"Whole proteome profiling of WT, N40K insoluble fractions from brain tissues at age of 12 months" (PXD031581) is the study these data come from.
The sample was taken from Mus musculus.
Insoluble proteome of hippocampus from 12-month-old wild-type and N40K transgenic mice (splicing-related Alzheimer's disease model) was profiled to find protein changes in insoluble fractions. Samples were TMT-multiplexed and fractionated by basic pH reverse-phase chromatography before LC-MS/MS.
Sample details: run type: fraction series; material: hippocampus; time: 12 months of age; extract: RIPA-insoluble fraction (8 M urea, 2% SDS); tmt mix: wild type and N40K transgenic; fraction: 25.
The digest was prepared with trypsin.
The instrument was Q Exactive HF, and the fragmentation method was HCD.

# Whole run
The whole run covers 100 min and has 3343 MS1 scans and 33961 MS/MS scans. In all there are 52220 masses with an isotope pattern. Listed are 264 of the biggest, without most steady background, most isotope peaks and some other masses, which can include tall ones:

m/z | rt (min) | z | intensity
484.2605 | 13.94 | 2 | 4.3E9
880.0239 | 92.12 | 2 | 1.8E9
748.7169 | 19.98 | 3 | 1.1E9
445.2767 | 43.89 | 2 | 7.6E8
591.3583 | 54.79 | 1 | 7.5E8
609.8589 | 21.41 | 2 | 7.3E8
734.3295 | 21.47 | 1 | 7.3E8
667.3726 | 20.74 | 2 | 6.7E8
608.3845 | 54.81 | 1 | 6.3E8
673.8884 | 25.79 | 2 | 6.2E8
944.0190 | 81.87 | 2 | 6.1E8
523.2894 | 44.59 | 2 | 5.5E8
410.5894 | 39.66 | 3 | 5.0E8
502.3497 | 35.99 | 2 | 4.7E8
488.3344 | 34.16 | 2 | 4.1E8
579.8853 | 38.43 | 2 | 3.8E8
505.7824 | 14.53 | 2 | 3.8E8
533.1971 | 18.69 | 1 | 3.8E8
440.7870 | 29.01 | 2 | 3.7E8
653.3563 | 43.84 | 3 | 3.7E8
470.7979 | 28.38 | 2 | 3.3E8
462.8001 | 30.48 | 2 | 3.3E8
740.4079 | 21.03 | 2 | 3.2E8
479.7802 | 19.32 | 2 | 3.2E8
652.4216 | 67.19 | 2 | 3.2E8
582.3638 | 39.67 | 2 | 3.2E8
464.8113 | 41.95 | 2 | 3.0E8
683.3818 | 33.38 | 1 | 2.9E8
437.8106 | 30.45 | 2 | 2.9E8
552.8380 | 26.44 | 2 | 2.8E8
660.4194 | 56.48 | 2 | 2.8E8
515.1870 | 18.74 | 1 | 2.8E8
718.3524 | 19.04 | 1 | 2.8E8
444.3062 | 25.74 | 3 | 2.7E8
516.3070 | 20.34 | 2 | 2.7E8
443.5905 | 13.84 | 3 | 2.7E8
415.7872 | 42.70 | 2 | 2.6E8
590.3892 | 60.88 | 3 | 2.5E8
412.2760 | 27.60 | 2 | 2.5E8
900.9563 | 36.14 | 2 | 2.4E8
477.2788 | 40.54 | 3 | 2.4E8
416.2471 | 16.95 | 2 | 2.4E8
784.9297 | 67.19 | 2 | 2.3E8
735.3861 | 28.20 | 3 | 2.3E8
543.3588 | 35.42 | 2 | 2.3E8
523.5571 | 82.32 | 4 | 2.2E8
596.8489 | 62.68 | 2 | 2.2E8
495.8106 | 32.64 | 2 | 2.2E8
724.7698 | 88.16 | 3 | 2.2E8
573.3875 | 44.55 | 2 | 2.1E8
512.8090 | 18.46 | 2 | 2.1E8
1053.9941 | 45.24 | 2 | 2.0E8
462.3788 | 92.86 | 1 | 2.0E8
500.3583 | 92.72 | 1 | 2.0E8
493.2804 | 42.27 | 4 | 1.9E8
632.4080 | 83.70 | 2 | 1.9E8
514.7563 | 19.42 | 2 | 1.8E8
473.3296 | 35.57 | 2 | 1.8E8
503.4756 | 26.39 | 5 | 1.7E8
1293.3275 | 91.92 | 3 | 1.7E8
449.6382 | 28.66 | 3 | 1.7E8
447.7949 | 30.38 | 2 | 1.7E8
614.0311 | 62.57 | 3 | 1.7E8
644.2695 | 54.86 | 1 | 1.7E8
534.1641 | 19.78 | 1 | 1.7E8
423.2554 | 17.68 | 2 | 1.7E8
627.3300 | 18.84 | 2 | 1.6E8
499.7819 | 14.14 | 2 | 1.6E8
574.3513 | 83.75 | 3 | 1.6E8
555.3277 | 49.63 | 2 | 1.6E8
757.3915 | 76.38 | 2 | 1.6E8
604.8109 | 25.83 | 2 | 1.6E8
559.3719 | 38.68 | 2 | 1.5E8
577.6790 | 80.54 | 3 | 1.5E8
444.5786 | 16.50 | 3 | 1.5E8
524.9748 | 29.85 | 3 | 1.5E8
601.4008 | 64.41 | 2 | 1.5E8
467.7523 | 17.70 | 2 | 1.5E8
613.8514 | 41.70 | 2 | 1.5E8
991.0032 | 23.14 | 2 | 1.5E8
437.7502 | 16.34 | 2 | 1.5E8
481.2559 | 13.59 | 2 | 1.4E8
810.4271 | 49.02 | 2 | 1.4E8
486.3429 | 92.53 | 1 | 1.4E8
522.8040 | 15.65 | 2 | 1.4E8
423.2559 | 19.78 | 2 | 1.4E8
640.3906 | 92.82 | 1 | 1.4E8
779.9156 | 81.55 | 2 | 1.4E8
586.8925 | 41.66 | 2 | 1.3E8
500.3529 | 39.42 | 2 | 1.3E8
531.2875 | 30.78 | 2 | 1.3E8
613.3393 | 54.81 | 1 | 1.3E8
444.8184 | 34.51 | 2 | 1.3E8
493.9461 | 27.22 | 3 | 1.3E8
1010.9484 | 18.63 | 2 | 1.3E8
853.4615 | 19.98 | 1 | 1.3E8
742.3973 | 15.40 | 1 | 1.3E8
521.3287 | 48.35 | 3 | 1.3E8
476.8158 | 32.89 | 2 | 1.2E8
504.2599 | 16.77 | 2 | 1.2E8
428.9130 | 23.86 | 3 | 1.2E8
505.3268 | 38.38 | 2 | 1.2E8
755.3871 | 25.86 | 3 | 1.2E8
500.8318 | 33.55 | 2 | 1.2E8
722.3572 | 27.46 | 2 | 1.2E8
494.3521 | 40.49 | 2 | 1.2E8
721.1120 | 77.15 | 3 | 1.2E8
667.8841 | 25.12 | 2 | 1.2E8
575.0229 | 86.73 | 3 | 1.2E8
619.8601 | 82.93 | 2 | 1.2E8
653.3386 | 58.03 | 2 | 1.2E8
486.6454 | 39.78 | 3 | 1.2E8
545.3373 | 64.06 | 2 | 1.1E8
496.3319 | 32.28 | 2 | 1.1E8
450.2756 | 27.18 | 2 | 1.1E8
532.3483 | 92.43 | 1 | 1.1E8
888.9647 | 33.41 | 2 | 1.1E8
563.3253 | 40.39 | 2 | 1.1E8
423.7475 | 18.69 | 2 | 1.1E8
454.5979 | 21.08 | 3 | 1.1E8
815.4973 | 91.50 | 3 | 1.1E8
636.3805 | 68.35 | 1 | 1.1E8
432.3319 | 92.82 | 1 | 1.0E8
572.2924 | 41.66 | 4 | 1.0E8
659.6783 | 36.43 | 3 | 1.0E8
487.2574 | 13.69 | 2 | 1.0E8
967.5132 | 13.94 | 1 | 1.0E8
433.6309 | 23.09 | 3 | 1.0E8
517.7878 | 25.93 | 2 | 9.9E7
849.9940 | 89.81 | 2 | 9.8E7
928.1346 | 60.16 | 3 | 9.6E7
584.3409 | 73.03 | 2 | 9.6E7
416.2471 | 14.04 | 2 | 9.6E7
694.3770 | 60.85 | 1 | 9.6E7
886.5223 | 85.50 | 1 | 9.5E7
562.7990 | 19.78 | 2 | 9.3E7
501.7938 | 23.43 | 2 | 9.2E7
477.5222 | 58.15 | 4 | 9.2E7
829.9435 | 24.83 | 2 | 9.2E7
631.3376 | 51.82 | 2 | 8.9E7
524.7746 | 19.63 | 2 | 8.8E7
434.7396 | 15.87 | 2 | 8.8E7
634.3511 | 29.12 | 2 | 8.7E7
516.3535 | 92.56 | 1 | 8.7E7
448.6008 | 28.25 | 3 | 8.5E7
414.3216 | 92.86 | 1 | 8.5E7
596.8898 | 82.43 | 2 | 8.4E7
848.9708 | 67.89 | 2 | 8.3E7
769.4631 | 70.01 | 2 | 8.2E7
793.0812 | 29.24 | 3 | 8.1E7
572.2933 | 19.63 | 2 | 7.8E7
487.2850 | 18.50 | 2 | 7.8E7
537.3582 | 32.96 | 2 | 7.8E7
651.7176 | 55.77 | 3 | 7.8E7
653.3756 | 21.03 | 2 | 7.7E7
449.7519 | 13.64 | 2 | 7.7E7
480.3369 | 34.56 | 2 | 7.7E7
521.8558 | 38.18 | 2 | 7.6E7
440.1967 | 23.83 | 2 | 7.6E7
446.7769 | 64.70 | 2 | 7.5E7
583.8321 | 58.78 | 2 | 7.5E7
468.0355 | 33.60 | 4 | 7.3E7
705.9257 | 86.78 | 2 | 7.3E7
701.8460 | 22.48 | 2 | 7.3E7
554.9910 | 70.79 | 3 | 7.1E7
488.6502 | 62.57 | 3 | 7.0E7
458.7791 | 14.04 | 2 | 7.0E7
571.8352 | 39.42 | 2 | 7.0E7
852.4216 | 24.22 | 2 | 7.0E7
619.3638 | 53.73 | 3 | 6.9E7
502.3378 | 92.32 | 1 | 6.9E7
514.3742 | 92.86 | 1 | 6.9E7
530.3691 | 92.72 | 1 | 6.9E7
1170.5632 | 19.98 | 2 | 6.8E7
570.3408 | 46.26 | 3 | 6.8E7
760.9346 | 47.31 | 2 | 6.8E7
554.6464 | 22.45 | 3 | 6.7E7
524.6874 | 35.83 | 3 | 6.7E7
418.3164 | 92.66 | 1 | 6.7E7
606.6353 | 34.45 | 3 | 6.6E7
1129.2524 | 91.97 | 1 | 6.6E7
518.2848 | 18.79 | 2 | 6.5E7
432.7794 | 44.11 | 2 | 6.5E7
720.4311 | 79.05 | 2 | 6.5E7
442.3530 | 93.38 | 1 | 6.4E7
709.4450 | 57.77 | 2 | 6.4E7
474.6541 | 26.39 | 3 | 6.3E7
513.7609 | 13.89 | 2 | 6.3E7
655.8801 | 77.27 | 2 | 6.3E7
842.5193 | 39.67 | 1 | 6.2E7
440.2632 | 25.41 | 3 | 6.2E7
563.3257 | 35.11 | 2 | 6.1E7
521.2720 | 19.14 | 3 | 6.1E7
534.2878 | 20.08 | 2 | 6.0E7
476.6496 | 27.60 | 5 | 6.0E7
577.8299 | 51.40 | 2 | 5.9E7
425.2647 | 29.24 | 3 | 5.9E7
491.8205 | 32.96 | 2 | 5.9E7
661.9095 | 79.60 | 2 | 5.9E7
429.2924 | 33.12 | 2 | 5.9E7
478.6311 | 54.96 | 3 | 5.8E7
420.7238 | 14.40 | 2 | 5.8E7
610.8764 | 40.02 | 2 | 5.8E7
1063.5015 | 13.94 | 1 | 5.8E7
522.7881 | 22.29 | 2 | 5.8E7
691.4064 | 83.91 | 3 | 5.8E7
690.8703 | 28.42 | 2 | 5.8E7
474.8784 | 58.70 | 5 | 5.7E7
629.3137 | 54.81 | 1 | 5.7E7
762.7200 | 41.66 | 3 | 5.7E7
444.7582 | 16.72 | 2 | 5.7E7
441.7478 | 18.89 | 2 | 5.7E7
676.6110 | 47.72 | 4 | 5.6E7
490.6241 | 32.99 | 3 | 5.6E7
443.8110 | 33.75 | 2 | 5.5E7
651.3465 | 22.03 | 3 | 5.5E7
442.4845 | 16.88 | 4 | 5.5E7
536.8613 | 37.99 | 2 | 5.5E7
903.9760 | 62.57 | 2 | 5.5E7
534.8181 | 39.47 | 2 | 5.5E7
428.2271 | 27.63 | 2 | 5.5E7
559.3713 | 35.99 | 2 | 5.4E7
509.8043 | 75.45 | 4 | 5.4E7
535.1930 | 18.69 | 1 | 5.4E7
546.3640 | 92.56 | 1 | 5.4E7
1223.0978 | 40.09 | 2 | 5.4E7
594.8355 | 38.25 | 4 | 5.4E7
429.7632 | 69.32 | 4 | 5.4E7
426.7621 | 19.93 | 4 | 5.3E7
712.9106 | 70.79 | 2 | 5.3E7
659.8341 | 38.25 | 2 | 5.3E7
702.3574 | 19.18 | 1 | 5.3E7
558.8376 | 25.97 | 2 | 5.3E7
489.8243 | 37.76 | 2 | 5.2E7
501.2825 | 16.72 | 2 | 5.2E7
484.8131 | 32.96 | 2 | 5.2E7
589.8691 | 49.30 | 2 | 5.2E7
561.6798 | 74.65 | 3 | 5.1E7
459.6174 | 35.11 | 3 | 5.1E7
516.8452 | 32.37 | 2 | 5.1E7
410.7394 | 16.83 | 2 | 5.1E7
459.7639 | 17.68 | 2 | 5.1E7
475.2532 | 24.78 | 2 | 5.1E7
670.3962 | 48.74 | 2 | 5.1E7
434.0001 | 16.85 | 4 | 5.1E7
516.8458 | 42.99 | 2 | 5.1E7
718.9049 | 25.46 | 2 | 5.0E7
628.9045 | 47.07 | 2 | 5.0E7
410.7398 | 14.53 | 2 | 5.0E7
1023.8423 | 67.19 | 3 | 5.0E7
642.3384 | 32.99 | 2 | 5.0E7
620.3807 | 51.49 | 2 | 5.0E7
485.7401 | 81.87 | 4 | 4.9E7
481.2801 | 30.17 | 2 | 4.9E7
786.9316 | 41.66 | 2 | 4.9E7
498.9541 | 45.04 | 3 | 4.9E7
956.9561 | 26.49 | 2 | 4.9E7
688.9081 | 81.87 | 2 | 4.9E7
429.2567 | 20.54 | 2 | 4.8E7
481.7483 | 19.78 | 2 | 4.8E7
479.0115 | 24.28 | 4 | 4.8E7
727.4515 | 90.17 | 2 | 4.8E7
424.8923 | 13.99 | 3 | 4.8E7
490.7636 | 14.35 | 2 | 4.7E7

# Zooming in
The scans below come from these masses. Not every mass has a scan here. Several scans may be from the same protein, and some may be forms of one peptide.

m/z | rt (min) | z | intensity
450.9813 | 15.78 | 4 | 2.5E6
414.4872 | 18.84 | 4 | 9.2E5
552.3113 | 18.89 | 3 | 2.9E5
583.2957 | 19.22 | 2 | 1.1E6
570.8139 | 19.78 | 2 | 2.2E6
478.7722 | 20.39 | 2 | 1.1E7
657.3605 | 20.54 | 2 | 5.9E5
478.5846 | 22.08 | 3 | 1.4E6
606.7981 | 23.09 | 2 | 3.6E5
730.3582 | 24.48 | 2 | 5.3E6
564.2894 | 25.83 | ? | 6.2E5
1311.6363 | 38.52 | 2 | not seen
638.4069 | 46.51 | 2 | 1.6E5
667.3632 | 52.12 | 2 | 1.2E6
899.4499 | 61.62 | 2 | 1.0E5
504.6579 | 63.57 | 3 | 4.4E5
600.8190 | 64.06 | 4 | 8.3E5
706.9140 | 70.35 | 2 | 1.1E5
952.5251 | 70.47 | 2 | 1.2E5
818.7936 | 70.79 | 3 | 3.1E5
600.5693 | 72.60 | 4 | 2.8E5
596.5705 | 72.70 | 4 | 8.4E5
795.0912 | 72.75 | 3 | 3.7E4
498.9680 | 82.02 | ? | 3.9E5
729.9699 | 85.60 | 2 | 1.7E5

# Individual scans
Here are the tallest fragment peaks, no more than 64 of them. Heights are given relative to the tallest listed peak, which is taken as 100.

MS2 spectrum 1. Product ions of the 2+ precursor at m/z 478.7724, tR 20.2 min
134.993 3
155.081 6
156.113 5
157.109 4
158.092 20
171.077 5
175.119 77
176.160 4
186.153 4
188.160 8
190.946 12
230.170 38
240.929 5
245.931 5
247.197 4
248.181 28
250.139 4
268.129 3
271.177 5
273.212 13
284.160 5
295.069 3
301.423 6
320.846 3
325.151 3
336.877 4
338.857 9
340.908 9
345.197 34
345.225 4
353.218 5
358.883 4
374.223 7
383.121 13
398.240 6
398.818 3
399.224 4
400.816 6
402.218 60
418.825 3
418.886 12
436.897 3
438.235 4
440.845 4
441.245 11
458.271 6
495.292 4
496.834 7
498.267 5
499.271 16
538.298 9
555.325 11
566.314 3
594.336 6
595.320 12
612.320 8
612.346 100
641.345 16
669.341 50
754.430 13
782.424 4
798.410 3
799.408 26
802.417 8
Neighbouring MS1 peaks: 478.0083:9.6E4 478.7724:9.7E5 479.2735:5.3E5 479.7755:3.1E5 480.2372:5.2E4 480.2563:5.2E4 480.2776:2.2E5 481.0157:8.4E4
Putative peptide: (+229.16)-DGPP(+15.99)GLR
Posterior probability: 0.90
Protein: Collagen alpha-1(V) chain (Col5a1, O88207)
What each peak is: 155.081 -> internal GP, 157.109 -> y1-H2O, 158.092 -> y1-NH3, 171.077 -> internal P(+15.99)G, 175.119 -> y1, 230.170 -> tag ion, 268.129 -> internal GPP(+15.99), 271.177 -> y2-NH3, 284.160 -> internal P(+15.99)GL, 325.151 -> internal GPP(+15.99)G, 345.197 -> b1, 345.225 -> y3, 374.223 -> a2, 402.218 -> b2, 441.245 -> y4-NH3, 458.271 -> y4, 499.271 -> b3, 538.298 -> y5-NH3, 555.325 -> y5, 595.320 -> y6-NH3, 612.320 -> b4, 612.346 -> y6, 641.345 -> a5, 669.341 -> b5, 754.430 -> a6, 782.424 -> b6

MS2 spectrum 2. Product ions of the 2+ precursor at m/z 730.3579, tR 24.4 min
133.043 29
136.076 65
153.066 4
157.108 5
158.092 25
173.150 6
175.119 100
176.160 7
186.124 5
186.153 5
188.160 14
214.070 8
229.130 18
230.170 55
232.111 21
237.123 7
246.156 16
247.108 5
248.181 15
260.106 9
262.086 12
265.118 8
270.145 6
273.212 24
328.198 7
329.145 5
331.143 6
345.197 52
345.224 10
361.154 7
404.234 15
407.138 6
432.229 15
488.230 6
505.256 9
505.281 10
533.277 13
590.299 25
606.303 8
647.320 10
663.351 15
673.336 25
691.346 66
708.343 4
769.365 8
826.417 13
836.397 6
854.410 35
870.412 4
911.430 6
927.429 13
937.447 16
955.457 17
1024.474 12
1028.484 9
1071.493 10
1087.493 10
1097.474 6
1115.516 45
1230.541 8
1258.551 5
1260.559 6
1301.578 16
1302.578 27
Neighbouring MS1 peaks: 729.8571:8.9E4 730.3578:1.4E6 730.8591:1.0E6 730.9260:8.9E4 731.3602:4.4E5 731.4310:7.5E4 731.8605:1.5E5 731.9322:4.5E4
Putative peptide: (+229.16)-DSTGTYTC(+57.02)VAR
Posterior probability: 0.99
Protein: Neuronal cell adhesion molecule (Nrcam, Q810U4)
What each peak is: 133.043 -> C(cam) immonium, 136.076 -> Y immonium, 157.108 -> y1-H2O, 158.092 -> y1-NH3, 175.119 -> y1, 229.130 -> y2-NH3, 230.170 -> tag ion, 232.111 -> internal C(+57.02)V-CO, 237.123 -> internal TY-CO, 246.156 -> y2, 247.108 -> internal TY-H2O, 260.106 -> internal C(+57.02)V, 262.086 -> internal TC(+57.02), 265.118 -> internal TY, 328.198 -> y3-NH3, 331.143 -> internal C(+57.02)VA, 345.197 -> b1, 345.224 -> y3, 361.154 -> internal TC(+57.02)V, 404.234 -> a2, 432.229 -> b2, 488.230 -> y4-NH3, 505.256 -> y4, 505.281 -> a3, 533.277 -> b3, 590.299 -> b4, 606.303 -> y5, 663.351 -> a5, 673.336 -> b5-H2O, 691.346 -> b5, 769.365 -> y6, 826.417 -> a6, 836.397 -> b6-H2O, 854.410 -> b6, 870.412 -> y7, 927.429 -> y8, 937.447 -> b7-H2O, 955.457 -> b7, 1028.484 -> y9, 1097.474 -> b8-H2O, 1115.516 -> y10

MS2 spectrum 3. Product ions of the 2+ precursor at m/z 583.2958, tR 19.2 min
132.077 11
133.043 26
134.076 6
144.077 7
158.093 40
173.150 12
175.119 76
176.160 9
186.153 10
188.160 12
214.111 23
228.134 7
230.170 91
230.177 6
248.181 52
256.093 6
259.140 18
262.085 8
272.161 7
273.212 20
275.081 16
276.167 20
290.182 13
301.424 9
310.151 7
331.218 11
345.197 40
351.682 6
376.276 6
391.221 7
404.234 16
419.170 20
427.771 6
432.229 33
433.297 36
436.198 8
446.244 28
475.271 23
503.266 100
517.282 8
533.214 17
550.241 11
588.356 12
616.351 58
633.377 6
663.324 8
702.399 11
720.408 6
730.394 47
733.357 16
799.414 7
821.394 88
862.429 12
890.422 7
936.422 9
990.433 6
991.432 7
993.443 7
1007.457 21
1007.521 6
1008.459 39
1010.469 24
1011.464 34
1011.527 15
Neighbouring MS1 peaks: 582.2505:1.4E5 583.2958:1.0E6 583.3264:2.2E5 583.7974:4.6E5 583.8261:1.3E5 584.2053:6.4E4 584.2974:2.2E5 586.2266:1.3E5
Putative peptide: (+229.16)-DSALNC(+57.02)TR
Posterior probability: 0.99
Protein: Zinc finger CCHC-type and RNA-binding motif-containing protein 1 (Zcrb1, Q9CZ96)
What each peak is: 133.043 -> C(cam) immonium, 158.093 -> y1-NH3, 175.119 -> y1, 228.134 -> internal LN, 230.170 -> tag ion, 259.140 -> y2-NH3, 262.085 -> internal C(+57.02)T, 272.161 -> internal SAL, 275.081 -> internal NC(+57.02), 276.167 -> y2, 345.197 -> b1, 404.234 -> a2, 419.170 -> y3-NH3, 432.229 -> b2, 436.198 -> y3, 475.271 -> a3, 503.266 -> b3, 533.214 -> y4-NH3, 550.241 -> y4, 588.356 -> a4, 616.351 -> b4, 663.324 -> y5, 702.399 -> a5, 730.394 -> b5, 821.394 -> y7, 862.429 -> a6, 890.422 -> b6

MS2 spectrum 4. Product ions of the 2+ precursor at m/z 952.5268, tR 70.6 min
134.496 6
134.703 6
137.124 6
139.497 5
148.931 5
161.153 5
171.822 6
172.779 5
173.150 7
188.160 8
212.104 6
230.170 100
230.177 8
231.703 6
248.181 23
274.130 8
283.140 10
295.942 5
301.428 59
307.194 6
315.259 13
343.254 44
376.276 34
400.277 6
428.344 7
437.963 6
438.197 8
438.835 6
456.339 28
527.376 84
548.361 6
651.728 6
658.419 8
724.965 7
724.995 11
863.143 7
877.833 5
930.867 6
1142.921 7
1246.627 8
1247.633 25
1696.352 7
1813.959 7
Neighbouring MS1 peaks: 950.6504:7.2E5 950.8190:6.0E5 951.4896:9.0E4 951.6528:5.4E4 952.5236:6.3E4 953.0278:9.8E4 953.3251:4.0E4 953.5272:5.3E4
Putative peptide: (+229.16)-LLAMPPNETC(+57.02)TAK(+229.16)
Posterior probability: 0.98
Protein: HBS1-like protein (Hbs1l, Q69ZS7)
What each peak is: 230.170 -> tag ion, 315.259 -> a1, 343.254 -> b1, 376.276 -> y1, 428.344 -> a2, 438.197 -> internal PPNE, 456.339 -> b2, 527.376 -> b3, 548.361 -> y3, 658.419 -> b4, 1246.627 -> y9

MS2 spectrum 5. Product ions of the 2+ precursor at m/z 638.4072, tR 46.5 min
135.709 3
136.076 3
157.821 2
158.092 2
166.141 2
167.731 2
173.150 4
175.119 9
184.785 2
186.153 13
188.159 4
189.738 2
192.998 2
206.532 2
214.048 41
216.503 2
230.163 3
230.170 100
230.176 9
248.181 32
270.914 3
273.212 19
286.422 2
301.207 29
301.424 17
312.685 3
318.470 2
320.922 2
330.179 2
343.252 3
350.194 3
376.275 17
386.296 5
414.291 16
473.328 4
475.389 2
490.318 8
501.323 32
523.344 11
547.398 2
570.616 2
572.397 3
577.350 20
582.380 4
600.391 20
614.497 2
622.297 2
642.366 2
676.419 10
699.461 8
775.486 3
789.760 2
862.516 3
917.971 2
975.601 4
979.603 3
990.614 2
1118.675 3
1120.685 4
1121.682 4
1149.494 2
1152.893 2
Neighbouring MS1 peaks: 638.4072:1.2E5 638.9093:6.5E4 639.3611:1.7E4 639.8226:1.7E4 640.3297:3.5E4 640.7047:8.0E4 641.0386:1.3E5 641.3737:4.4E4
Putative peptide: (+229.16)-ALSVVSNK(+229.16)
Posterior probability: 0.99
Protein: Leucine-rich repeat-containing protein 34 (Lrrc34, Q9DAM1)
What each peak is: 230.170 -> tag ion, 273.212 -> a1, 301.207 -> b1, 376.275 -> y1, 386.296 -> a2, 414.291 -> b2, 473.328 -> a3, 490.318 -> y2, 501.323 -> b3, 572.397 -> a4, 577.350 -> y3, 582.380 -> b4-H2O, 600.391 -> b4, 676.419 -> y4, 699.461 -> b5, 775.486 -> y5, 862.516 -> y6, 975.601 -> y7

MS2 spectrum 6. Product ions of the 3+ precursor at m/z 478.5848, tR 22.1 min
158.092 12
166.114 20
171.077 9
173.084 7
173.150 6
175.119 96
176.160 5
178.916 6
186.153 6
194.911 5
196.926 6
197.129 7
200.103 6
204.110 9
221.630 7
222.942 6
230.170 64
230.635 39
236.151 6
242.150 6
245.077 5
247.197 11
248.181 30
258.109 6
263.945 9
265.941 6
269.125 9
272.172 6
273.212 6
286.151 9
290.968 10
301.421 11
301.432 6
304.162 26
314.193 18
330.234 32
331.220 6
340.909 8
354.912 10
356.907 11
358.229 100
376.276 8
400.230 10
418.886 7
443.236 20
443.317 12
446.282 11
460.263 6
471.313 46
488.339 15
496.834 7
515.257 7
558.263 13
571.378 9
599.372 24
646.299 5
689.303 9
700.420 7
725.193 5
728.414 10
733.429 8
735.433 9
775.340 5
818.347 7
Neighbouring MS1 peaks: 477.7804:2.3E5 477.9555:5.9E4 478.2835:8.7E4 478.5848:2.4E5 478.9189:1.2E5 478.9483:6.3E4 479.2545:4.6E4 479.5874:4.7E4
Putative peptide: (+229.16)-QLQEMDERR
Posterior probability: 0.99
Protein: Formin-binding protein 1-like (Fnbp1l, Q8K012)
What each peak is: 158.092 -> y1-NH3, 166.114 -> y2(2+), 175.119 -> y1, 221.630 -> y3-H2O(2+), 230.170 -> tag ion, 230.635 -> y3(2+), 242.150 -> internal LQ, 245.077 -> internal DE, 258.109 -> internal QE, 286.151 -> internal ER, 314.193 -> y2-NH3, 330.234 -> a1, 331.220 -> y2, 358.229 -> b1, 443.236 -> y3-NH3, 443.317 -> a2, 460.263 -> y3, 471.313 -> b2, 558.263 -> y4-NH3, 571.378 -> a3, 599.372 -> b3, 689.303 -> y5-NH3, 700.420 -> a4, 728.414 -> b4, 818.347 -> y6-NH3

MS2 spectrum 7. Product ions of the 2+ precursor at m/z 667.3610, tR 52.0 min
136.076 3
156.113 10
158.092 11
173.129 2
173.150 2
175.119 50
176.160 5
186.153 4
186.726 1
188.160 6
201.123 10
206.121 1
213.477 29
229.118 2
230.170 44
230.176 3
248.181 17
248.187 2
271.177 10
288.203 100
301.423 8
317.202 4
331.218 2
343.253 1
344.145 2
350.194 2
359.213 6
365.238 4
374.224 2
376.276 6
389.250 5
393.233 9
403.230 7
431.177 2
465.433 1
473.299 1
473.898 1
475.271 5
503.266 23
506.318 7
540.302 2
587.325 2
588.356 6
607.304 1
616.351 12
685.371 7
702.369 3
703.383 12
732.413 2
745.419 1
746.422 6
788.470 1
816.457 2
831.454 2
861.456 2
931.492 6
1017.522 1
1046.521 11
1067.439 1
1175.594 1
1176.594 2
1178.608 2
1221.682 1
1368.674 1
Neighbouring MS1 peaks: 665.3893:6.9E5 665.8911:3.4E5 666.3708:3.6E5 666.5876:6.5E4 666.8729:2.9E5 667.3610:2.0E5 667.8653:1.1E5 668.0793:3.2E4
Putative peptide: (+229.16)-SGEISIDDIR
Posterior probability: 0.99
Protein: Neuropilin-2 (Nrp2, O35375)
What each peak is: 158.092 -> y1-NH3, 173.129 -> internal IS-CO, 175.119 -> y1, 201.123 -> internal IS, 229.118 -> internal ID, 230.170 -> tag ion, 271.177 -> y2-NH3, 288.203 -> y2, 317.202 -> b1, 344.145 -> internal IDD, 374.224 -> b2, 403.230 -> y3, 431.177 -> internal SIDD, 475.271 -> a3, 503.266 -> b3, 588.356 -> a4, 616.351 -> b4, 685.371 -> b5-H2O, 703.383 -> b5, 831.454 -> y7, 931.492 -> b7, 1017.522 -> y9, 1046.521 -> b8

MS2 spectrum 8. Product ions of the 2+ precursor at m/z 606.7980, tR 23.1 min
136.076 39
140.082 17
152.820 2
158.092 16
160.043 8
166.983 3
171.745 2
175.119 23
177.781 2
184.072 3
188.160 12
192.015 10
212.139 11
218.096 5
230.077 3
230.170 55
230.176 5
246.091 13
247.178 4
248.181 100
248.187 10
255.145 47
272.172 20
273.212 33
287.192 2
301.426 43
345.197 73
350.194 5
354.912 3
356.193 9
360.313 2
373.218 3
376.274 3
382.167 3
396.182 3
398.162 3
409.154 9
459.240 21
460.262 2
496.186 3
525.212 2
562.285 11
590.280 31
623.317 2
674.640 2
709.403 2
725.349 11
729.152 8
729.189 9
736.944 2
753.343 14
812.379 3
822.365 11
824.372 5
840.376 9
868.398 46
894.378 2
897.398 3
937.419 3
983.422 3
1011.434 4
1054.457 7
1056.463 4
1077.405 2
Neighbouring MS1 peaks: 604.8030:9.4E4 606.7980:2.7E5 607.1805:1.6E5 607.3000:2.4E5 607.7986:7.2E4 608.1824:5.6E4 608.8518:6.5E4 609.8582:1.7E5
Putative peptide: (+229.16)-N(+0.98)NMYSTPR
Posterior probability: 0.99
Protein: Glutamate receptor ionotropic, NMDA 2A (Grin2a, P35436)
What each peak is: 136.076 -> Y immonium, 158.092 -> y1-NH3, 175.119 -> y1, 218.096 -> internal NM-CO, 230.170 -> tag ion, 246.091 -> internal NM, 255.145 -> y2-NH3, 272.172 -> y2, 345.197 -> b1, 356.193 -> y3-NH3, 373.218 -> y3, 409.154 -> internal NMY, 459.240 -> b2, 496.186 -> internal NMYS, 562.285 -> a3, 590.280 -> b3, 623.317 -> y5, 725.349 -> a4, 753.343 -> b4, 812.379 -> a5, 822.365 -> b5-H2O, 840.376 -> b5, 868.398 -> y7

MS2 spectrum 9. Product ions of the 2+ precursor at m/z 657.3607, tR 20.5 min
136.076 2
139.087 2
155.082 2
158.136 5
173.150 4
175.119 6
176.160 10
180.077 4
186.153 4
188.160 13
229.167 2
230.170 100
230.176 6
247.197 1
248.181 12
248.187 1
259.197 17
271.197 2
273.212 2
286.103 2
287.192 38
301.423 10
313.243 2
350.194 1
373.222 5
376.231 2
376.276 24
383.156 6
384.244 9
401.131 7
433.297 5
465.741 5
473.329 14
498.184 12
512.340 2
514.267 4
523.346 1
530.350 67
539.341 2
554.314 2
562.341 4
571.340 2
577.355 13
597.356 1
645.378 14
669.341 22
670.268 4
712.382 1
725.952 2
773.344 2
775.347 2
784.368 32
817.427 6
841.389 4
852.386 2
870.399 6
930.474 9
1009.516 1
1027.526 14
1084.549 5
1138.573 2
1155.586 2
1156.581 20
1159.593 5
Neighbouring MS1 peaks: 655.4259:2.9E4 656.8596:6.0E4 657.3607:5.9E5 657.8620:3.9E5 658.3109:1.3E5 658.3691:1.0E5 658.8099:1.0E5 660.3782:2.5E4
Putative peptide: (+229.16)-GPP(+15.99)GDDGPK(+229.16)
Posterior probability: 0.90
Protein: Collagen alpha-1(V) chain (Col5a1, O88207) (or a close relative)
What each peak is: 155.082 -> internal GP, 230.170 -> tag ion, 259.197 -> a1, 286.103 -> internal P(+15.99)GD, 287.192 -> b1, 376.276 -> y1, 383.156 -> internal PP(+15.99)GD, 384.244 -> b2, 401.131 -> internal P(+15.99)GDD, 465.741 -> y7(2+), 473.329 -> y2, 498.184 -> internal PP(+15.99)GDD, 512.340 -> y3-H2O, 514.267 -> y8(2+), 530.350 -> y3, 554.314 -> b4, 645.378 -> y4, 669.341 -> b5, 784.368 -> b6, 817.427 -> y6, 841.389 -> b7, 930.474 -> y7, 1009.516 -> y8-H2O, 1027.526 -> y8

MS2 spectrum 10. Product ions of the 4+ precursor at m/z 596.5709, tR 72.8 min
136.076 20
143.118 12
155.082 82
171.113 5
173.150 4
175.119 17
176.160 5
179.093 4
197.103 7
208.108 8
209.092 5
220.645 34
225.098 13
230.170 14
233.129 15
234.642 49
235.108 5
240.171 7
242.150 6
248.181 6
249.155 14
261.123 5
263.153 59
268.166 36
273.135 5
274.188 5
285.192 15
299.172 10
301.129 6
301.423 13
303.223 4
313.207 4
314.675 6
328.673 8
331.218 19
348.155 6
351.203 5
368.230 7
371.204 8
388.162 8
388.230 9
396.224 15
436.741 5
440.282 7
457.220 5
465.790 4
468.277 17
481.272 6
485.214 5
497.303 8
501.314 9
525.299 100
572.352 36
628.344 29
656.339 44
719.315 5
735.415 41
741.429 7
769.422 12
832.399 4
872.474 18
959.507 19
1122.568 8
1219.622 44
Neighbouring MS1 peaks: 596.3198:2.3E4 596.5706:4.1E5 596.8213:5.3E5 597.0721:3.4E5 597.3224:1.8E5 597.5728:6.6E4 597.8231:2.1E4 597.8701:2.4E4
Putative peptide: (+229.16)-THGMLPGLQPYSHYALNVR
Posterior probability: 0.99
Protein: Neuronal cell adhesion molecule (Nrcam, Q810U4)
What each peak is: 136.076 -> Y immonium, 143.118 -> internal GL-CO, 155.082 -> internal PG, 171.113 -> internal GL, 175.119 -> y1, 197.103 -> internal SH-CO, 225.098 -> internal SH, 230.170 -> tag ion, 233.129 -> internal PY-CO, 234.642 -> b2(2+), 235.108 -> internal YA, 242.150 -> internal LQ, 261.123 -> internal PY, 263.153 -> b3(2+), 268.166 -> internal LPG, 273.135 -> internal HY-CO, 274.188 -> y2, 299.172 -> internal GLQ, 301.129 -> internal HY, 303.223 -> a1, 328.673 -> b4(2+), 331.218 -> b1, 348.155 -> internal PYS, 371.204 -> y3-NH3, 388.162 -> internal YSH, 388.230 -> y3, 396.224 -> internal PGLQ, 436.741 -> y7(2+), 440.282 -> a2, 468.277 -> b2, 485.214 -> internal PYSH, 497.303 -> a3, 501.314 -> y4, 525.299 -> b3, 572.352 -> y5, 628.344 -> a4, 656.339 -> b4, 719.315 -> internal PYSHYA, 735.415 -> y6, 741.429 -> a5, 769.422 -> b5, 872.474 -> y7, 959.507 -> y8, 1122.568 -> y9, 1219.622 -> y10

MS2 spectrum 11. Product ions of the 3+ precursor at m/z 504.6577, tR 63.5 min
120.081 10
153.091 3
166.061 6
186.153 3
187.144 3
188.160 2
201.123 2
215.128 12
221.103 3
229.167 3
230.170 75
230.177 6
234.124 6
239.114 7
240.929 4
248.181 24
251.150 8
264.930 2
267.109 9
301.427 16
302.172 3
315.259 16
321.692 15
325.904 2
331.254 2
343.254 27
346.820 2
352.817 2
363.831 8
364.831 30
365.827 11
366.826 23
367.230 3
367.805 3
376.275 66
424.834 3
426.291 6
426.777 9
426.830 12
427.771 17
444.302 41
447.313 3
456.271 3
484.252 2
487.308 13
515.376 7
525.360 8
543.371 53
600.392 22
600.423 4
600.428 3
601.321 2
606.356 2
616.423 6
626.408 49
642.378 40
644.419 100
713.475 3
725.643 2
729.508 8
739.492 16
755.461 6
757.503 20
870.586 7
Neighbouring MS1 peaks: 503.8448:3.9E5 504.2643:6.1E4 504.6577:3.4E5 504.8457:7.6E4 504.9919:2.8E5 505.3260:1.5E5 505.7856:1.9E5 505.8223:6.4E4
Putative peptide: (+229.16)-ITVTIIHEK(+229.16)
Posterior probability: 0.99
Protein: Kinesin-like protein KIF1B (Kif1b, Q60575)
What each peak is: 201.123 -> internal TV, 230.170 -> tag ion, 239.114 -> internal HE-CO, 251.150 -> internal IH, 267.109 -> internal HE, 302.172 -> internal TVT, 315.259 -> a1, 321.692 -> y3(2+), 343.254 -> b1, 376.275 -> y1, 426.291 -> b2-H2O, 444.302 -> b2, 487.308 -> y2-H2O, 515.376 -> a3, 525.360 -> b3-H2O, 543.371 -> b3, 616.423 -> a4, 626.408 -> b4-H2O, 642.378 -> y3, 644.419 -> b4, 729.508 -> a5, 739.492 -> b5-H2O, 755.461 -> y4, 757.503 -> b5, 870.586 -> b6

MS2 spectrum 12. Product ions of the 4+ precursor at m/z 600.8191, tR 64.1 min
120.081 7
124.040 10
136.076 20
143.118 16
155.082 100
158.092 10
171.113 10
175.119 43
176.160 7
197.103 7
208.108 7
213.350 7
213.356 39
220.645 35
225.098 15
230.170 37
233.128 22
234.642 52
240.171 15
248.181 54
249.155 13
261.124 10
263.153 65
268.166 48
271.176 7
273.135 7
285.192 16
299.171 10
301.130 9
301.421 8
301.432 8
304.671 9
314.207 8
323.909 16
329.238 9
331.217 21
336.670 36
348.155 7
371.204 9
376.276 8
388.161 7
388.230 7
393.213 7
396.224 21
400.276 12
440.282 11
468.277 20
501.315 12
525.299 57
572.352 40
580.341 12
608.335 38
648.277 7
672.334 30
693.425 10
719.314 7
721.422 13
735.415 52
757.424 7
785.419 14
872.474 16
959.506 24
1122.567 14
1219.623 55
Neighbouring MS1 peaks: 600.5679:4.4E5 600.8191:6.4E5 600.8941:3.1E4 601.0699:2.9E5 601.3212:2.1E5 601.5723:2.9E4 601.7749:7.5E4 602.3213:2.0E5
Putative peptide: (+229.16)-THGM(+15.99)LPGLQPYSHYALNVR at M+1
Posterior probability: 0.99
Protein: Neuronal cell adhesion molecule (Nrcam, Q810U4)
What each peak is: 136.076 -> Y immonium, 143.118 -> internal GL-CO, 155.082 -> internal PG, 158.092 -> y1-NH3, 171.113 -> internal GL, 175.119 -> y1, 197.103 -> internal SH-CO, 225.098 -> internal SH, 230.170 -> tag ion, 233.128 -> internal PY-CO, 234.642 -> b2(2+), 261.124 -> internal PY, 263.153 -> b3(2+), 268.166 -> internal LPG, 273.135 -> internal HY-CO, 299.171 -> internal GLQ, 301.130 -> internal HY, 331.217 -> b1, 336.670 -> b4(2+), 348.155 -> internal PYS, 371.204 -> y3-NH3, 388.161 -> internal YSH, 388.230 -> y3, 393.213 -> b5(2+), 396.224 -> internal PGLQ, 440.282 -> a2, 468.277 -> b2, 501.315 -> y4, 525.299 -> b3, 572.352 -> y5, 608.335 -> b4-CH4SO, 648.277 -> internal PYSHY, 672.334 -> b4, 719.314 -> internal PYSHYA, 721.422 -> b5-CH4SO, 735.415 -> y6, 757.424 -> a5, 785.419 -> b5, 872.474 -> y7, 959.506 -> y8, 1122.567 -> y9, 1219.623 -> y10

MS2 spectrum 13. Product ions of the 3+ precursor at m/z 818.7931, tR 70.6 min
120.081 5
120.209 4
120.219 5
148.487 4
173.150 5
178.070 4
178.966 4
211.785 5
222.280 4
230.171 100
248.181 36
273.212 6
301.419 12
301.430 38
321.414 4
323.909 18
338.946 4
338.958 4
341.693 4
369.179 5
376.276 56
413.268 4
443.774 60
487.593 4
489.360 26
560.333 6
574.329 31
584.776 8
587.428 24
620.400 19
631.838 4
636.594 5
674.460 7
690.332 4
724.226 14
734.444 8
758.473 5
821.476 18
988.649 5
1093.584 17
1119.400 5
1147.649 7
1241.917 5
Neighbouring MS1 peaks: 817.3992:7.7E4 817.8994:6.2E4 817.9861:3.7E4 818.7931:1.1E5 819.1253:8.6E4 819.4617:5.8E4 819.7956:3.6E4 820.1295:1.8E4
Putative peptide: (+229.16)-K(+229.16)SPDFNLTGSQSNMLK(+229.16)
Posterior probability: 0.99
Protein: Glutamate receptor ionotropic, NMDA 2A (Grin2a, P35436)
What each peak is: 120.081 -> F immonium, 230.171 -> tag ion, 376.276 -> y1, 443.774 -> b4(2+), 489.360 -> y2, 574.329 -> b6(2+), 587.428 -> b1, 620.400 -> y3, 674.460 -> b2, 734.444 -> y4, 821.476 -> y5, 1093.584 -> y8, 1147.649 -> b6

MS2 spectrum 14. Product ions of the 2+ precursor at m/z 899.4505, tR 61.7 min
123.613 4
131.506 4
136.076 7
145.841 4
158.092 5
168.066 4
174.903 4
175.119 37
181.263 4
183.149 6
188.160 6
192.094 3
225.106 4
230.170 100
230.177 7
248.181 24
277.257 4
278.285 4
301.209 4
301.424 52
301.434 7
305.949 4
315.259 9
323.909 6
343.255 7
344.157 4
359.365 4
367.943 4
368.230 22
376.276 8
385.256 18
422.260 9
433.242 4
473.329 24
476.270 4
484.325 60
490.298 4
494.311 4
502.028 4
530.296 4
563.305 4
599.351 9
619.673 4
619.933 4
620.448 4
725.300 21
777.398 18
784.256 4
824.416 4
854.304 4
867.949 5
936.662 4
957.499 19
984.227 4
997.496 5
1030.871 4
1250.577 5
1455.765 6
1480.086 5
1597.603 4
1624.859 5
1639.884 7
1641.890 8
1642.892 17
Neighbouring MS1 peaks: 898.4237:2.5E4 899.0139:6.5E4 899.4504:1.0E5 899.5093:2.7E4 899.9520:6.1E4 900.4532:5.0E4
Putative peptide: (+229.16)-M(+15.99)YSVDGVSDDVPIR
Posterior probability: 0.90
Protein: NMDA receptor synaptonuclear signaling and neuronal migration factor (Nsmf, Q99NF2)
What each peak is: 136.076 -> Y immonium, 158.092 -> y1-NH3, 175.119 -> y1, 230.170 -> tag ion, 368.230 -> y3-NH3, 385.256 -> y3, 476.270 -> b2-CH4SO, 484.325 -> y4, 563.305 -> b3-CH4SO, 599.351 -> y5, 777.398 -> b5-CH4SO, 957.499 -> y9, 997.496 -> b7, 1250.577 -> b10-CH4SO

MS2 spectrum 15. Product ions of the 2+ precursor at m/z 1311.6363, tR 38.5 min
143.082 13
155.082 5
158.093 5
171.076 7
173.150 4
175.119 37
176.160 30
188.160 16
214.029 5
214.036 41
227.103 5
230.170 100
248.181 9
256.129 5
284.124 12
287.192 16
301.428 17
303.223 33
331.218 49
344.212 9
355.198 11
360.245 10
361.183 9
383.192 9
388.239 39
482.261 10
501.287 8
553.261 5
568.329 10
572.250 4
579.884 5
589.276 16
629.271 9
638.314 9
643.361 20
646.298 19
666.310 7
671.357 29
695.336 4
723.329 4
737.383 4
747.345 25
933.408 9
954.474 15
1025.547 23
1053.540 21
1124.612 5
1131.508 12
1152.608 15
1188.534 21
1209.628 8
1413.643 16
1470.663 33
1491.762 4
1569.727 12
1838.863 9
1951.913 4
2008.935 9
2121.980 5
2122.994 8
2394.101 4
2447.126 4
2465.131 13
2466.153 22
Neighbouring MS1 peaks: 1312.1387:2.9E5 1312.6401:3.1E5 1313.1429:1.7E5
Putative peptide: (+229.16)-TGP(+15.99)P(+15.99)GP(+15.99)P(+15.99)GVVGPQGPTGETGPMGER
Posterior probability: 0.75
Protein: Collagen alpha-1(V) chain (Col5a1, O88207), if the peptide is right
What each peak is: 143.082 -> internal GP(+15.99)-CO, 155.082 -> internal GP, 158.093 -> y1-NH3, 171.076 -> internal GP(+15.99), 175.119 -> y1, 227.103 -> internal P(+15.99)P(+15.99), 230.170 -> tag ion, 256.129 -> internal GPT, 284.124 -> internal GP(+15.99)P(+15.99), 303.223 -> a1, 331.218 -> b1, 360.245 -> a2, 361.183 -> y3, 383.192 -> internal P(+15.99)P(+15.99)GV, 388.239 -> b2, 482.261 -> internal P(+15.99)P(+15.99)GVV, 501.287 -> b3, 553.261 -> internal P(+15.99)GP(+15.99)P(+15.99)GV, 572.250 -> y5-NH3, 589.276 -> y5, 629.271 -> y6-NH3, 643.361 -> a5, 646.298 -> y6, 671.357 -> b5, 747.345 -> y7, 933.408 -> y9, 954.474 -> b8, 1025.547 -> a9, 1053.540 -> b9, 1124.612 -> a10, 1131.508 -> y11, 1152.608 -> b10, 1188.534 -> y12, 1209.628 -> b11, 1413.643 -> y14, 1470.663 -> y15, 1491.762 -> b14, 1569.727 -> y16, 1838.863 -> y19, 1951.913 -> y20, 2008.935 -> y21, 2121.980 -> y22, 2122.994 -> y22 13C

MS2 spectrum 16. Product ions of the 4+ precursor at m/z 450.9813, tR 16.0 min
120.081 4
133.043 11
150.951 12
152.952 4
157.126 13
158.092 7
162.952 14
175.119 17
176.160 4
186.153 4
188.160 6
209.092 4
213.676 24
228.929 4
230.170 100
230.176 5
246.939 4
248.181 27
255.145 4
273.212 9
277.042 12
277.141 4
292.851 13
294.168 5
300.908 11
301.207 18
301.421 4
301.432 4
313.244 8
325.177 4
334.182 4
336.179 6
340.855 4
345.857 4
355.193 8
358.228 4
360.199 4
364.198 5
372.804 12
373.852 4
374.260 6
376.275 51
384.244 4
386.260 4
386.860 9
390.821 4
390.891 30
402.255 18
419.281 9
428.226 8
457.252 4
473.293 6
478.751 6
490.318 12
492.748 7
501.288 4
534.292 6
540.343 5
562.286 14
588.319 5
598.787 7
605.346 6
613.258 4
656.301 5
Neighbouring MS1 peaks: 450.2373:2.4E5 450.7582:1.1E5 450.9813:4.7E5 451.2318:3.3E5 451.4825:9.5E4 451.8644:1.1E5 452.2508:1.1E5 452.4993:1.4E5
Putative peptide: (+229.16)-ATC(+57.02)HREPDN(+0.98)NK(+229.16)
Posterior probability: 0.98
Protein: Glutamate receptor ionotropic, NMDA 2A (Grin2a, P35436)
What each peak is: 133.043 -> C(cam) immonium, 230.170 -> tag ion, 273.212 -> a1, 301.207 -> b1, 374.260 -> a2, 376.275 -> y1, 384.244 -> b2-H2O, 402.255 -> b2, 428.226 -> b5(2+), 473.293 -> y2-NH3, 490.318 -> y2, 492.748 -> b6(2+), 534.292 -> a3, 562.286 -> b3, 588.319 -> y3-NH3, 598.787 -> b8(2+), 605.346 -> y3, 656.301 -> b9(2+)

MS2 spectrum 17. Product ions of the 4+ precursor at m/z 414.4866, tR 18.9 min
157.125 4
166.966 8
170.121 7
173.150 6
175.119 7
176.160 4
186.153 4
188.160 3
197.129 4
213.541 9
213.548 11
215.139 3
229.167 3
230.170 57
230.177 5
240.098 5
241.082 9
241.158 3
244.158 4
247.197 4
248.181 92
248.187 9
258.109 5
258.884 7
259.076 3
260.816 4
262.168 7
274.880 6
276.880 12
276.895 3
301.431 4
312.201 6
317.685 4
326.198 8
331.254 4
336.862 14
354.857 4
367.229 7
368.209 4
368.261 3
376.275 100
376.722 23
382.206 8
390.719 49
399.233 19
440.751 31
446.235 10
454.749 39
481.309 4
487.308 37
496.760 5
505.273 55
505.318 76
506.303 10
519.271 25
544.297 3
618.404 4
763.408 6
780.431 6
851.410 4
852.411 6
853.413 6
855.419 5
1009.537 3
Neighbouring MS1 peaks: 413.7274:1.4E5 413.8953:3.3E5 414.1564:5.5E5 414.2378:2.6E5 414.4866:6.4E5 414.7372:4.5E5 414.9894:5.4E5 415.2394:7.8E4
Putative peptide: (+229.16)-HRQEQELEK(+229.16)
Posterior probability: 0.99
Protein: Histone deacetylase 4 (Hdac4, Q6NZM9)
What each peak is: 230.170 -> tag ion, 240.098 -> internal QE-H2O, 244.158 -> y2-H2O(2+), 258.109 -> internal QE, 260.816 -> b4(3+), 262.168 -> b2(2+), 317.685 -> b3-NH3(2+), 326.198 -> b3(2+), 367.229 -> b1, 376.275 -> y1, 382.206 -> b4-NH3(2+), 390.719 -> b4(2+), 446.235 -> b5-NH3(2+), 454.749 -> b5(2+), 487.308 -> y2-H2O, 505.318 -> y2, 506.303 -> b2-NH3, 519.271 -> b6(2+), 618.404 -> y3, 763.408 -> b4-NH3, 780.431 -> b4

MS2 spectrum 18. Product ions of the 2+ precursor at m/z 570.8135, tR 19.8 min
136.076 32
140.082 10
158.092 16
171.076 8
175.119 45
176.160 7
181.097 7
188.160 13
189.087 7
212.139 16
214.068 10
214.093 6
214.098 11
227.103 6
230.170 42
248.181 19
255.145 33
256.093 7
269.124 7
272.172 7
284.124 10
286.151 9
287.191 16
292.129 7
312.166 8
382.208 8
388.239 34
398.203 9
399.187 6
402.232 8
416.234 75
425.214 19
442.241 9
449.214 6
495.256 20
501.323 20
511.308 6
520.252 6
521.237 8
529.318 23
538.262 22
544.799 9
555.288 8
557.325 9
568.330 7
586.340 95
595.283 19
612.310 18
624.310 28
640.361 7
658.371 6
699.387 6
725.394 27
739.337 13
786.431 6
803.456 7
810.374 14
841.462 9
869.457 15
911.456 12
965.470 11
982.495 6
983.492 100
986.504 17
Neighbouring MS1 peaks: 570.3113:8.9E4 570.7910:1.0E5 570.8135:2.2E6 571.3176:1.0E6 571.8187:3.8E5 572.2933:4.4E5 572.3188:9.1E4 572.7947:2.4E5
Putative peptide: (+229.16)-GEIGP(+15.99)P(+15.99)GPR
Posterior probability: 0.75
Protein: Collagen alpha-1(V) chain (Col5a1, O88207), if the peptide is right
What each peak is: 158.092 -> y1-NH3, 171.076 -> internal GP(+15.99), 175.119 -> y1, 227.103 -> internal P(+15.99)P(+15.99), 230.170 -> tag ion, 255.145 -> y2-NH3, 272.172 -> y2, 284.124 -> internal GP(+15.99)P(+15.99), 287.191 -> b1, 312.166 -> y3-NH3, 388.239 -> a2, 416.234 -> b2, 425.214 -> y4-NH3, 442.241 -> y4, 501.323 -> a3, 511.308 -> b3-H2O, 529.318 -> b3, 538.262 -> y5-NH3, 555.288 -> y5, 568.330 -> b4-H2O, 586.340 -> b4, 595.283 -> y6-NH3, 612.310 -> y6, 699.387 -> b5, 725.394 -> y7, 841.462 -> a7, 869.457 -> b7

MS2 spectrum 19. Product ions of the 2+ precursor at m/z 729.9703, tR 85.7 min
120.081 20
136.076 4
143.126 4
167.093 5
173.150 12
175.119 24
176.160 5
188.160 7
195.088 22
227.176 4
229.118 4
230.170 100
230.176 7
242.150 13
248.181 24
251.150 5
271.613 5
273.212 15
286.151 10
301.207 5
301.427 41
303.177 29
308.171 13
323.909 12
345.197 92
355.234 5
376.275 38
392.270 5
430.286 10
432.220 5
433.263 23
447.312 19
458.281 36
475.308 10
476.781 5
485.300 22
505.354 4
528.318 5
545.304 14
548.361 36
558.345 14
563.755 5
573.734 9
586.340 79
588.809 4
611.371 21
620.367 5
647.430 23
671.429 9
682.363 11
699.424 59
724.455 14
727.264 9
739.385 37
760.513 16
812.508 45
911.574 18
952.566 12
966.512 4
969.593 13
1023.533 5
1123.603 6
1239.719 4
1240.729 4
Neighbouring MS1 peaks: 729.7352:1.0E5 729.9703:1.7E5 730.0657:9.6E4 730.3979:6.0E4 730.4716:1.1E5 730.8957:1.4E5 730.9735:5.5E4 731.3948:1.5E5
Putative peptide: (+229.16)-DLQLLVTAK(+229.16)
Posterior probability: 0.99
Protein: Protocadherin gamma A5 (Pcdhga5, Q91XY3)
What each peak is: 227.176 -> internal LL, 230.170 -> tag ion, 242.150 -> internal LQ, 345.197 -> b1, 355.234 -> internal LQL, 376.275 -> y1, 430.286 -> a2, 447.312 -> y2, 458.281 -> b2, 548.361 -> y3, 558.345 -> a3, 586.340 -> b3, 647.430 -> y4, 671.429 -> a4, 699.424 -> b4, 760.513 -> y5, 812.508 -> b5, 911.574 -> b6

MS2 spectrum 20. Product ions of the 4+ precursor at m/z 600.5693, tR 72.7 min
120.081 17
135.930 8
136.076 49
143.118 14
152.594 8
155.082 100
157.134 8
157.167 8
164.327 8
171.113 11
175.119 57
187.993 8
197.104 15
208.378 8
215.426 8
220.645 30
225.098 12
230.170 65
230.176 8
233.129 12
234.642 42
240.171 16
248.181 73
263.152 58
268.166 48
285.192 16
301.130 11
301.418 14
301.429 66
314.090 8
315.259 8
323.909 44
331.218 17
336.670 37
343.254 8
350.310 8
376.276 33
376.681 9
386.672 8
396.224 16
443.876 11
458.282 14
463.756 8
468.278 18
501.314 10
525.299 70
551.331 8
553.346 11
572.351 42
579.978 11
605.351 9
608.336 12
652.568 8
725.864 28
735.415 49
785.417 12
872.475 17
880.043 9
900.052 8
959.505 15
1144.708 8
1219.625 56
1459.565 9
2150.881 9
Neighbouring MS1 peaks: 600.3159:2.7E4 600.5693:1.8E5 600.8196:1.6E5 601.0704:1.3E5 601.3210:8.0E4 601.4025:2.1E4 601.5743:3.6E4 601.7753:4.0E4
Compared with scan 10, the neutral mass is about 15.99 Da heavier. Shared peaks include scan 10's b3(2+), y1, y4, y5, y6, y7, y8 and y10. Shifted by that mass, divided by the ion's charge: that scan's b4(2+) to 336.670, b5 to 785.417.
Putative peptide: (+229.16)-THGM(+15.99)LPGLQPYSHYALNVR
Posterior probability: 0.99
Protein: Neuronal cell adhesion molecule (Nrcam, Q810U4)
What each peak is: 136.076 -> Y immonium, 175.119 -> y1, 230.170 -> tag ion, 234.642 -> b2(2+), 263.152 -> b3(2+), 268.166 -> internal LPG, 331.218 -> b1, 336.670 -> b4(2+), 396.224 -> internal PGLQ, 468.278 -> b2, 501.314 -> y4, 525.299 -> b3, 572.351 -> y5, 608.336 -> b4-CH4SO, 735.415 -> y6, 785.417 -> b5, 872.475 -> y7, 959.505 -> y8, 1219.625 -> y10

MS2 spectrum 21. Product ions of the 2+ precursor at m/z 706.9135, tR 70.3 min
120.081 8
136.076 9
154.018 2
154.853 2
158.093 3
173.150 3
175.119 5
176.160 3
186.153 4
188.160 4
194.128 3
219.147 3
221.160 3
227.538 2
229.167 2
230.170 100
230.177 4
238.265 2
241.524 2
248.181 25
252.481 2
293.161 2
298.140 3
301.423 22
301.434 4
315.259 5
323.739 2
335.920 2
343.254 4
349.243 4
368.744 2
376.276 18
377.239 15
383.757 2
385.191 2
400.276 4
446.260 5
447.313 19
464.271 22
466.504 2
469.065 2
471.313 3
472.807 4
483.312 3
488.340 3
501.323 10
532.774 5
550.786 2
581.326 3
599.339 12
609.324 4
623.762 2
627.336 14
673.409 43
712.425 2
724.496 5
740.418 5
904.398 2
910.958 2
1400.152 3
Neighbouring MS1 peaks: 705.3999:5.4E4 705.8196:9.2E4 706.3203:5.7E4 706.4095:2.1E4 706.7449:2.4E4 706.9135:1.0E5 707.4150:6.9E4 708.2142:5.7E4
Putative peptide: (+229.16)-FSYIPEAK(+229.16)
Posterior probability: 0.98
Protein: Glutamate receptor ionotropic, NMDA 2A (Grin2a, P35436)
What each peak is: 120.081 -> F immonium, 136.076 -> Y immonium, 230.170 -> tag ion, 298.140 -> internal PEA, 349.243 -> a1, 376.276 -> y1, 377.239 -> b1, 446.260 -> b2-H2O, 447.313 -> y2, 464.271 -> b2, 599.339 -> a3, 609.324 -> b3-H2O, 627.336 -> b3, 673.409 -> y4, 712.425 -> a4, 740.418 -> b4

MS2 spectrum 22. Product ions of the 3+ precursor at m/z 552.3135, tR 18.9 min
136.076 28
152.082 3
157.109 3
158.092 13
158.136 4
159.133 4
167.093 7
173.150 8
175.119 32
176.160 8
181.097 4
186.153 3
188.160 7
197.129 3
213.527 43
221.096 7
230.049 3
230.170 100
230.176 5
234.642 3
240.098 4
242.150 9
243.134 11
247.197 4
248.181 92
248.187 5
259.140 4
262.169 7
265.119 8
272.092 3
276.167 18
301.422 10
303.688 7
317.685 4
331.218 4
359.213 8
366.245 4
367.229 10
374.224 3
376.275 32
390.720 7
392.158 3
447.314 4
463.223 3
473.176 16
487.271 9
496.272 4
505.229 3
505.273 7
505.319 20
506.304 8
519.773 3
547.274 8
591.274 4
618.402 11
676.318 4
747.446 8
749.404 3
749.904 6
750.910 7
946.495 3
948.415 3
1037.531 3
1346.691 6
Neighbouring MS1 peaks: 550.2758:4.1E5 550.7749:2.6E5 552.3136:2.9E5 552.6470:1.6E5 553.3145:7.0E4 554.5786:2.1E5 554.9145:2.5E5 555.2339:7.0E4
The same neutral mass as scan 17, in a different charge state and at about the same time. Shared peaks include scan 17's b1, b2(2+), b4(2+), y1, y2 and y3.
Putative peptide: (+229.16)-HRQEQELEK(+229.16)
Posterior probability: 0.99
Protein: Histone deacetylase 4 (Hdac4, Q6NZM9)
What each peak is: 230.170 -> tag ion, 262.169 -> b2(2+), 317.685 -> b3-NH3(2+), 367.229 -> b1, 374.224 -> y4(2+), 376.275 -> y1, 390.720 -> b4(2+), 505.319 -> y2, 506.304 -> b2-NH3, 618.402 -> y3, 747.446 -> y4, 1037.531 -> b6

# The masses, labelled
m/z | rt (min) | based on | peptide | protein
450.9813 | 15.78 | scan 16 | (+229.16)-ATC(+57.02)HREPDN(+0.98)NK(+229.16) | Grin2a
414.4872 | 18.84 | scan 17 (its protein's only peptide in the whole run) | (+229.16)-HRQEQELEK(+229.16) | Hdac4 (rests on one peptide)
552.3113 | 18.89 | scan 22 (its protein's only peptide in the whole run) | (+229.16)-HRQEQELEK(+229.16) | Hdac4 (rests on one peptide)
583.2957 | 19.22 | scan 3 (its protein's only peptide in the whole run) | (+229.16)-DSALNC(+57.02)TR | Zcrb1 (rests on one peptide)
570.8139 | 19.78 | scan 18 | (+229.16)-GEIGP(+15.99)P(+15.99)GPR (uncertain) | Col5a1, if the peptide is right
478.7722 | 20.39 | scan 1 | (+229.16)-DGPP(+15.99)GLR | Col5a1
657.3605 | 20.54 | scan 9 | (+229.16)-GPP(+15.99)GDDGPK(+229.16) | Col5a1 (or a close relative)
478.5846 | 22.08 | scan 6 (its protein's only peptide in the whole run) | (+229.16)-QLQEMDERR | Fnbp1l (rests on one peptide)
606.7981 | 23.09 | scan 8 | (+229.16)-N(+0.98)NMYSTPR | Grin2a
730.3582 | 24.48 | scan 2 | (+229.16)-DSTGTYTC(+57.02)VAR | Nrcam
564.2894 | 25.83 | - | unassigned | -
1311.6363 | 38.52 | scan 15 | (+229.16)-TGP(+15.99)P(+15.99)GP(+15.99)P(+15.99)GVVGPQGPTGETGPMGER (uncertain) | Col5a1, if the peptide is right
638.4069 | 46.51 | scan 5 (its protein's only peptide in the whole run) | (+229.16)-ALSVVSNK(+229.16) | Lrrc34 (rests on one peptide)
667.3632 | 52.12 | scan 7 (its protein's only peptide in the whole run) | (+229.16)-SGEISIDDIR | Nrp2 (rests on one peptide)
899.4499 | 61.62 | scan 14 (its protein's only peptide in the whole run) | (+229.16)-M(+15.99)YSVDGVSDDVPIR | Nsmf (rests on one peptide)
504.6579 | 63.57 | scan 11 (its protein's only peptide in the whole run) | (+229.16)-ITVTIIHEK(+229.16) | Kif1b (rests on one peptide)
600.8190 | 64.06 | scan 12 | (+229.16)-THGM(+15.99)LPGLQPYSHYALNVR at M+1 | Nrcam
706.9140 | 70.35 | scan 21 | (+229.16)-FSYIPEAK(+229.16) | Grin2a
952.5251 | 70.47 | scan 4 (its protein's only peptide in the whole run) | (+229.16)-LLAMPPNETC(+57.02)TAK(+229.16) | Hbs1l (rests on one peptide)
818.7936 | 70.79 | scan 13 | (+229.16)-K(+229.16)SPDFNLTGSQSNMLK(+229.16) | Grin2a
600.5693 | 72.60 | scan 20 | (+229.16)-THGM(+15.99)LPGLQPYSHYALNVR | Nrcam
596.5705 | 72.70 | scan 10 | (+229.16)-THGMLPGLQPYSHYALNVR | Nrcam
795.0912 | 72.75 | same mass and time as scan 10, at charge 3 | (+229.16)-THGMLPGLQPYSHYALNVR | Nrcam
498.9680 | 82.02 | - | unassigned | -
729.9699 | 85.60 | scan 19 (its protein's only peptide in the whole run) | (+229.16)-DLQLLVTAK(+229.16) | Pcdhga5 (rests on one peptide)

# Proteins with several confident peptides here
- Scans 1 and 9: 2 peptides of Collagen alpha-1(V) chain (Col5a1, O88207). These scans cover residues 1050-1056 and 1327-1335 of its 1838 residues. 1 of the peptides could also come from a close relative. Scans 15 and 18 may belong here too.
- Scans 2, 10, 12 and 20: 2 peptides of Neuronal cell adhesion molecule (Nrcam, Q810U4). These scans cover residues 512-522 and 905-923 of its 1256 residues.
- Scans 8, 13, 16 and 21: 4 peptides of Glutamate receptor ionotropic, NMDA 2A (Grin2a, P35436). These scans cover residues 310-317, 881-896, 1068-1078 and 1436-1443 of its 1464 residues.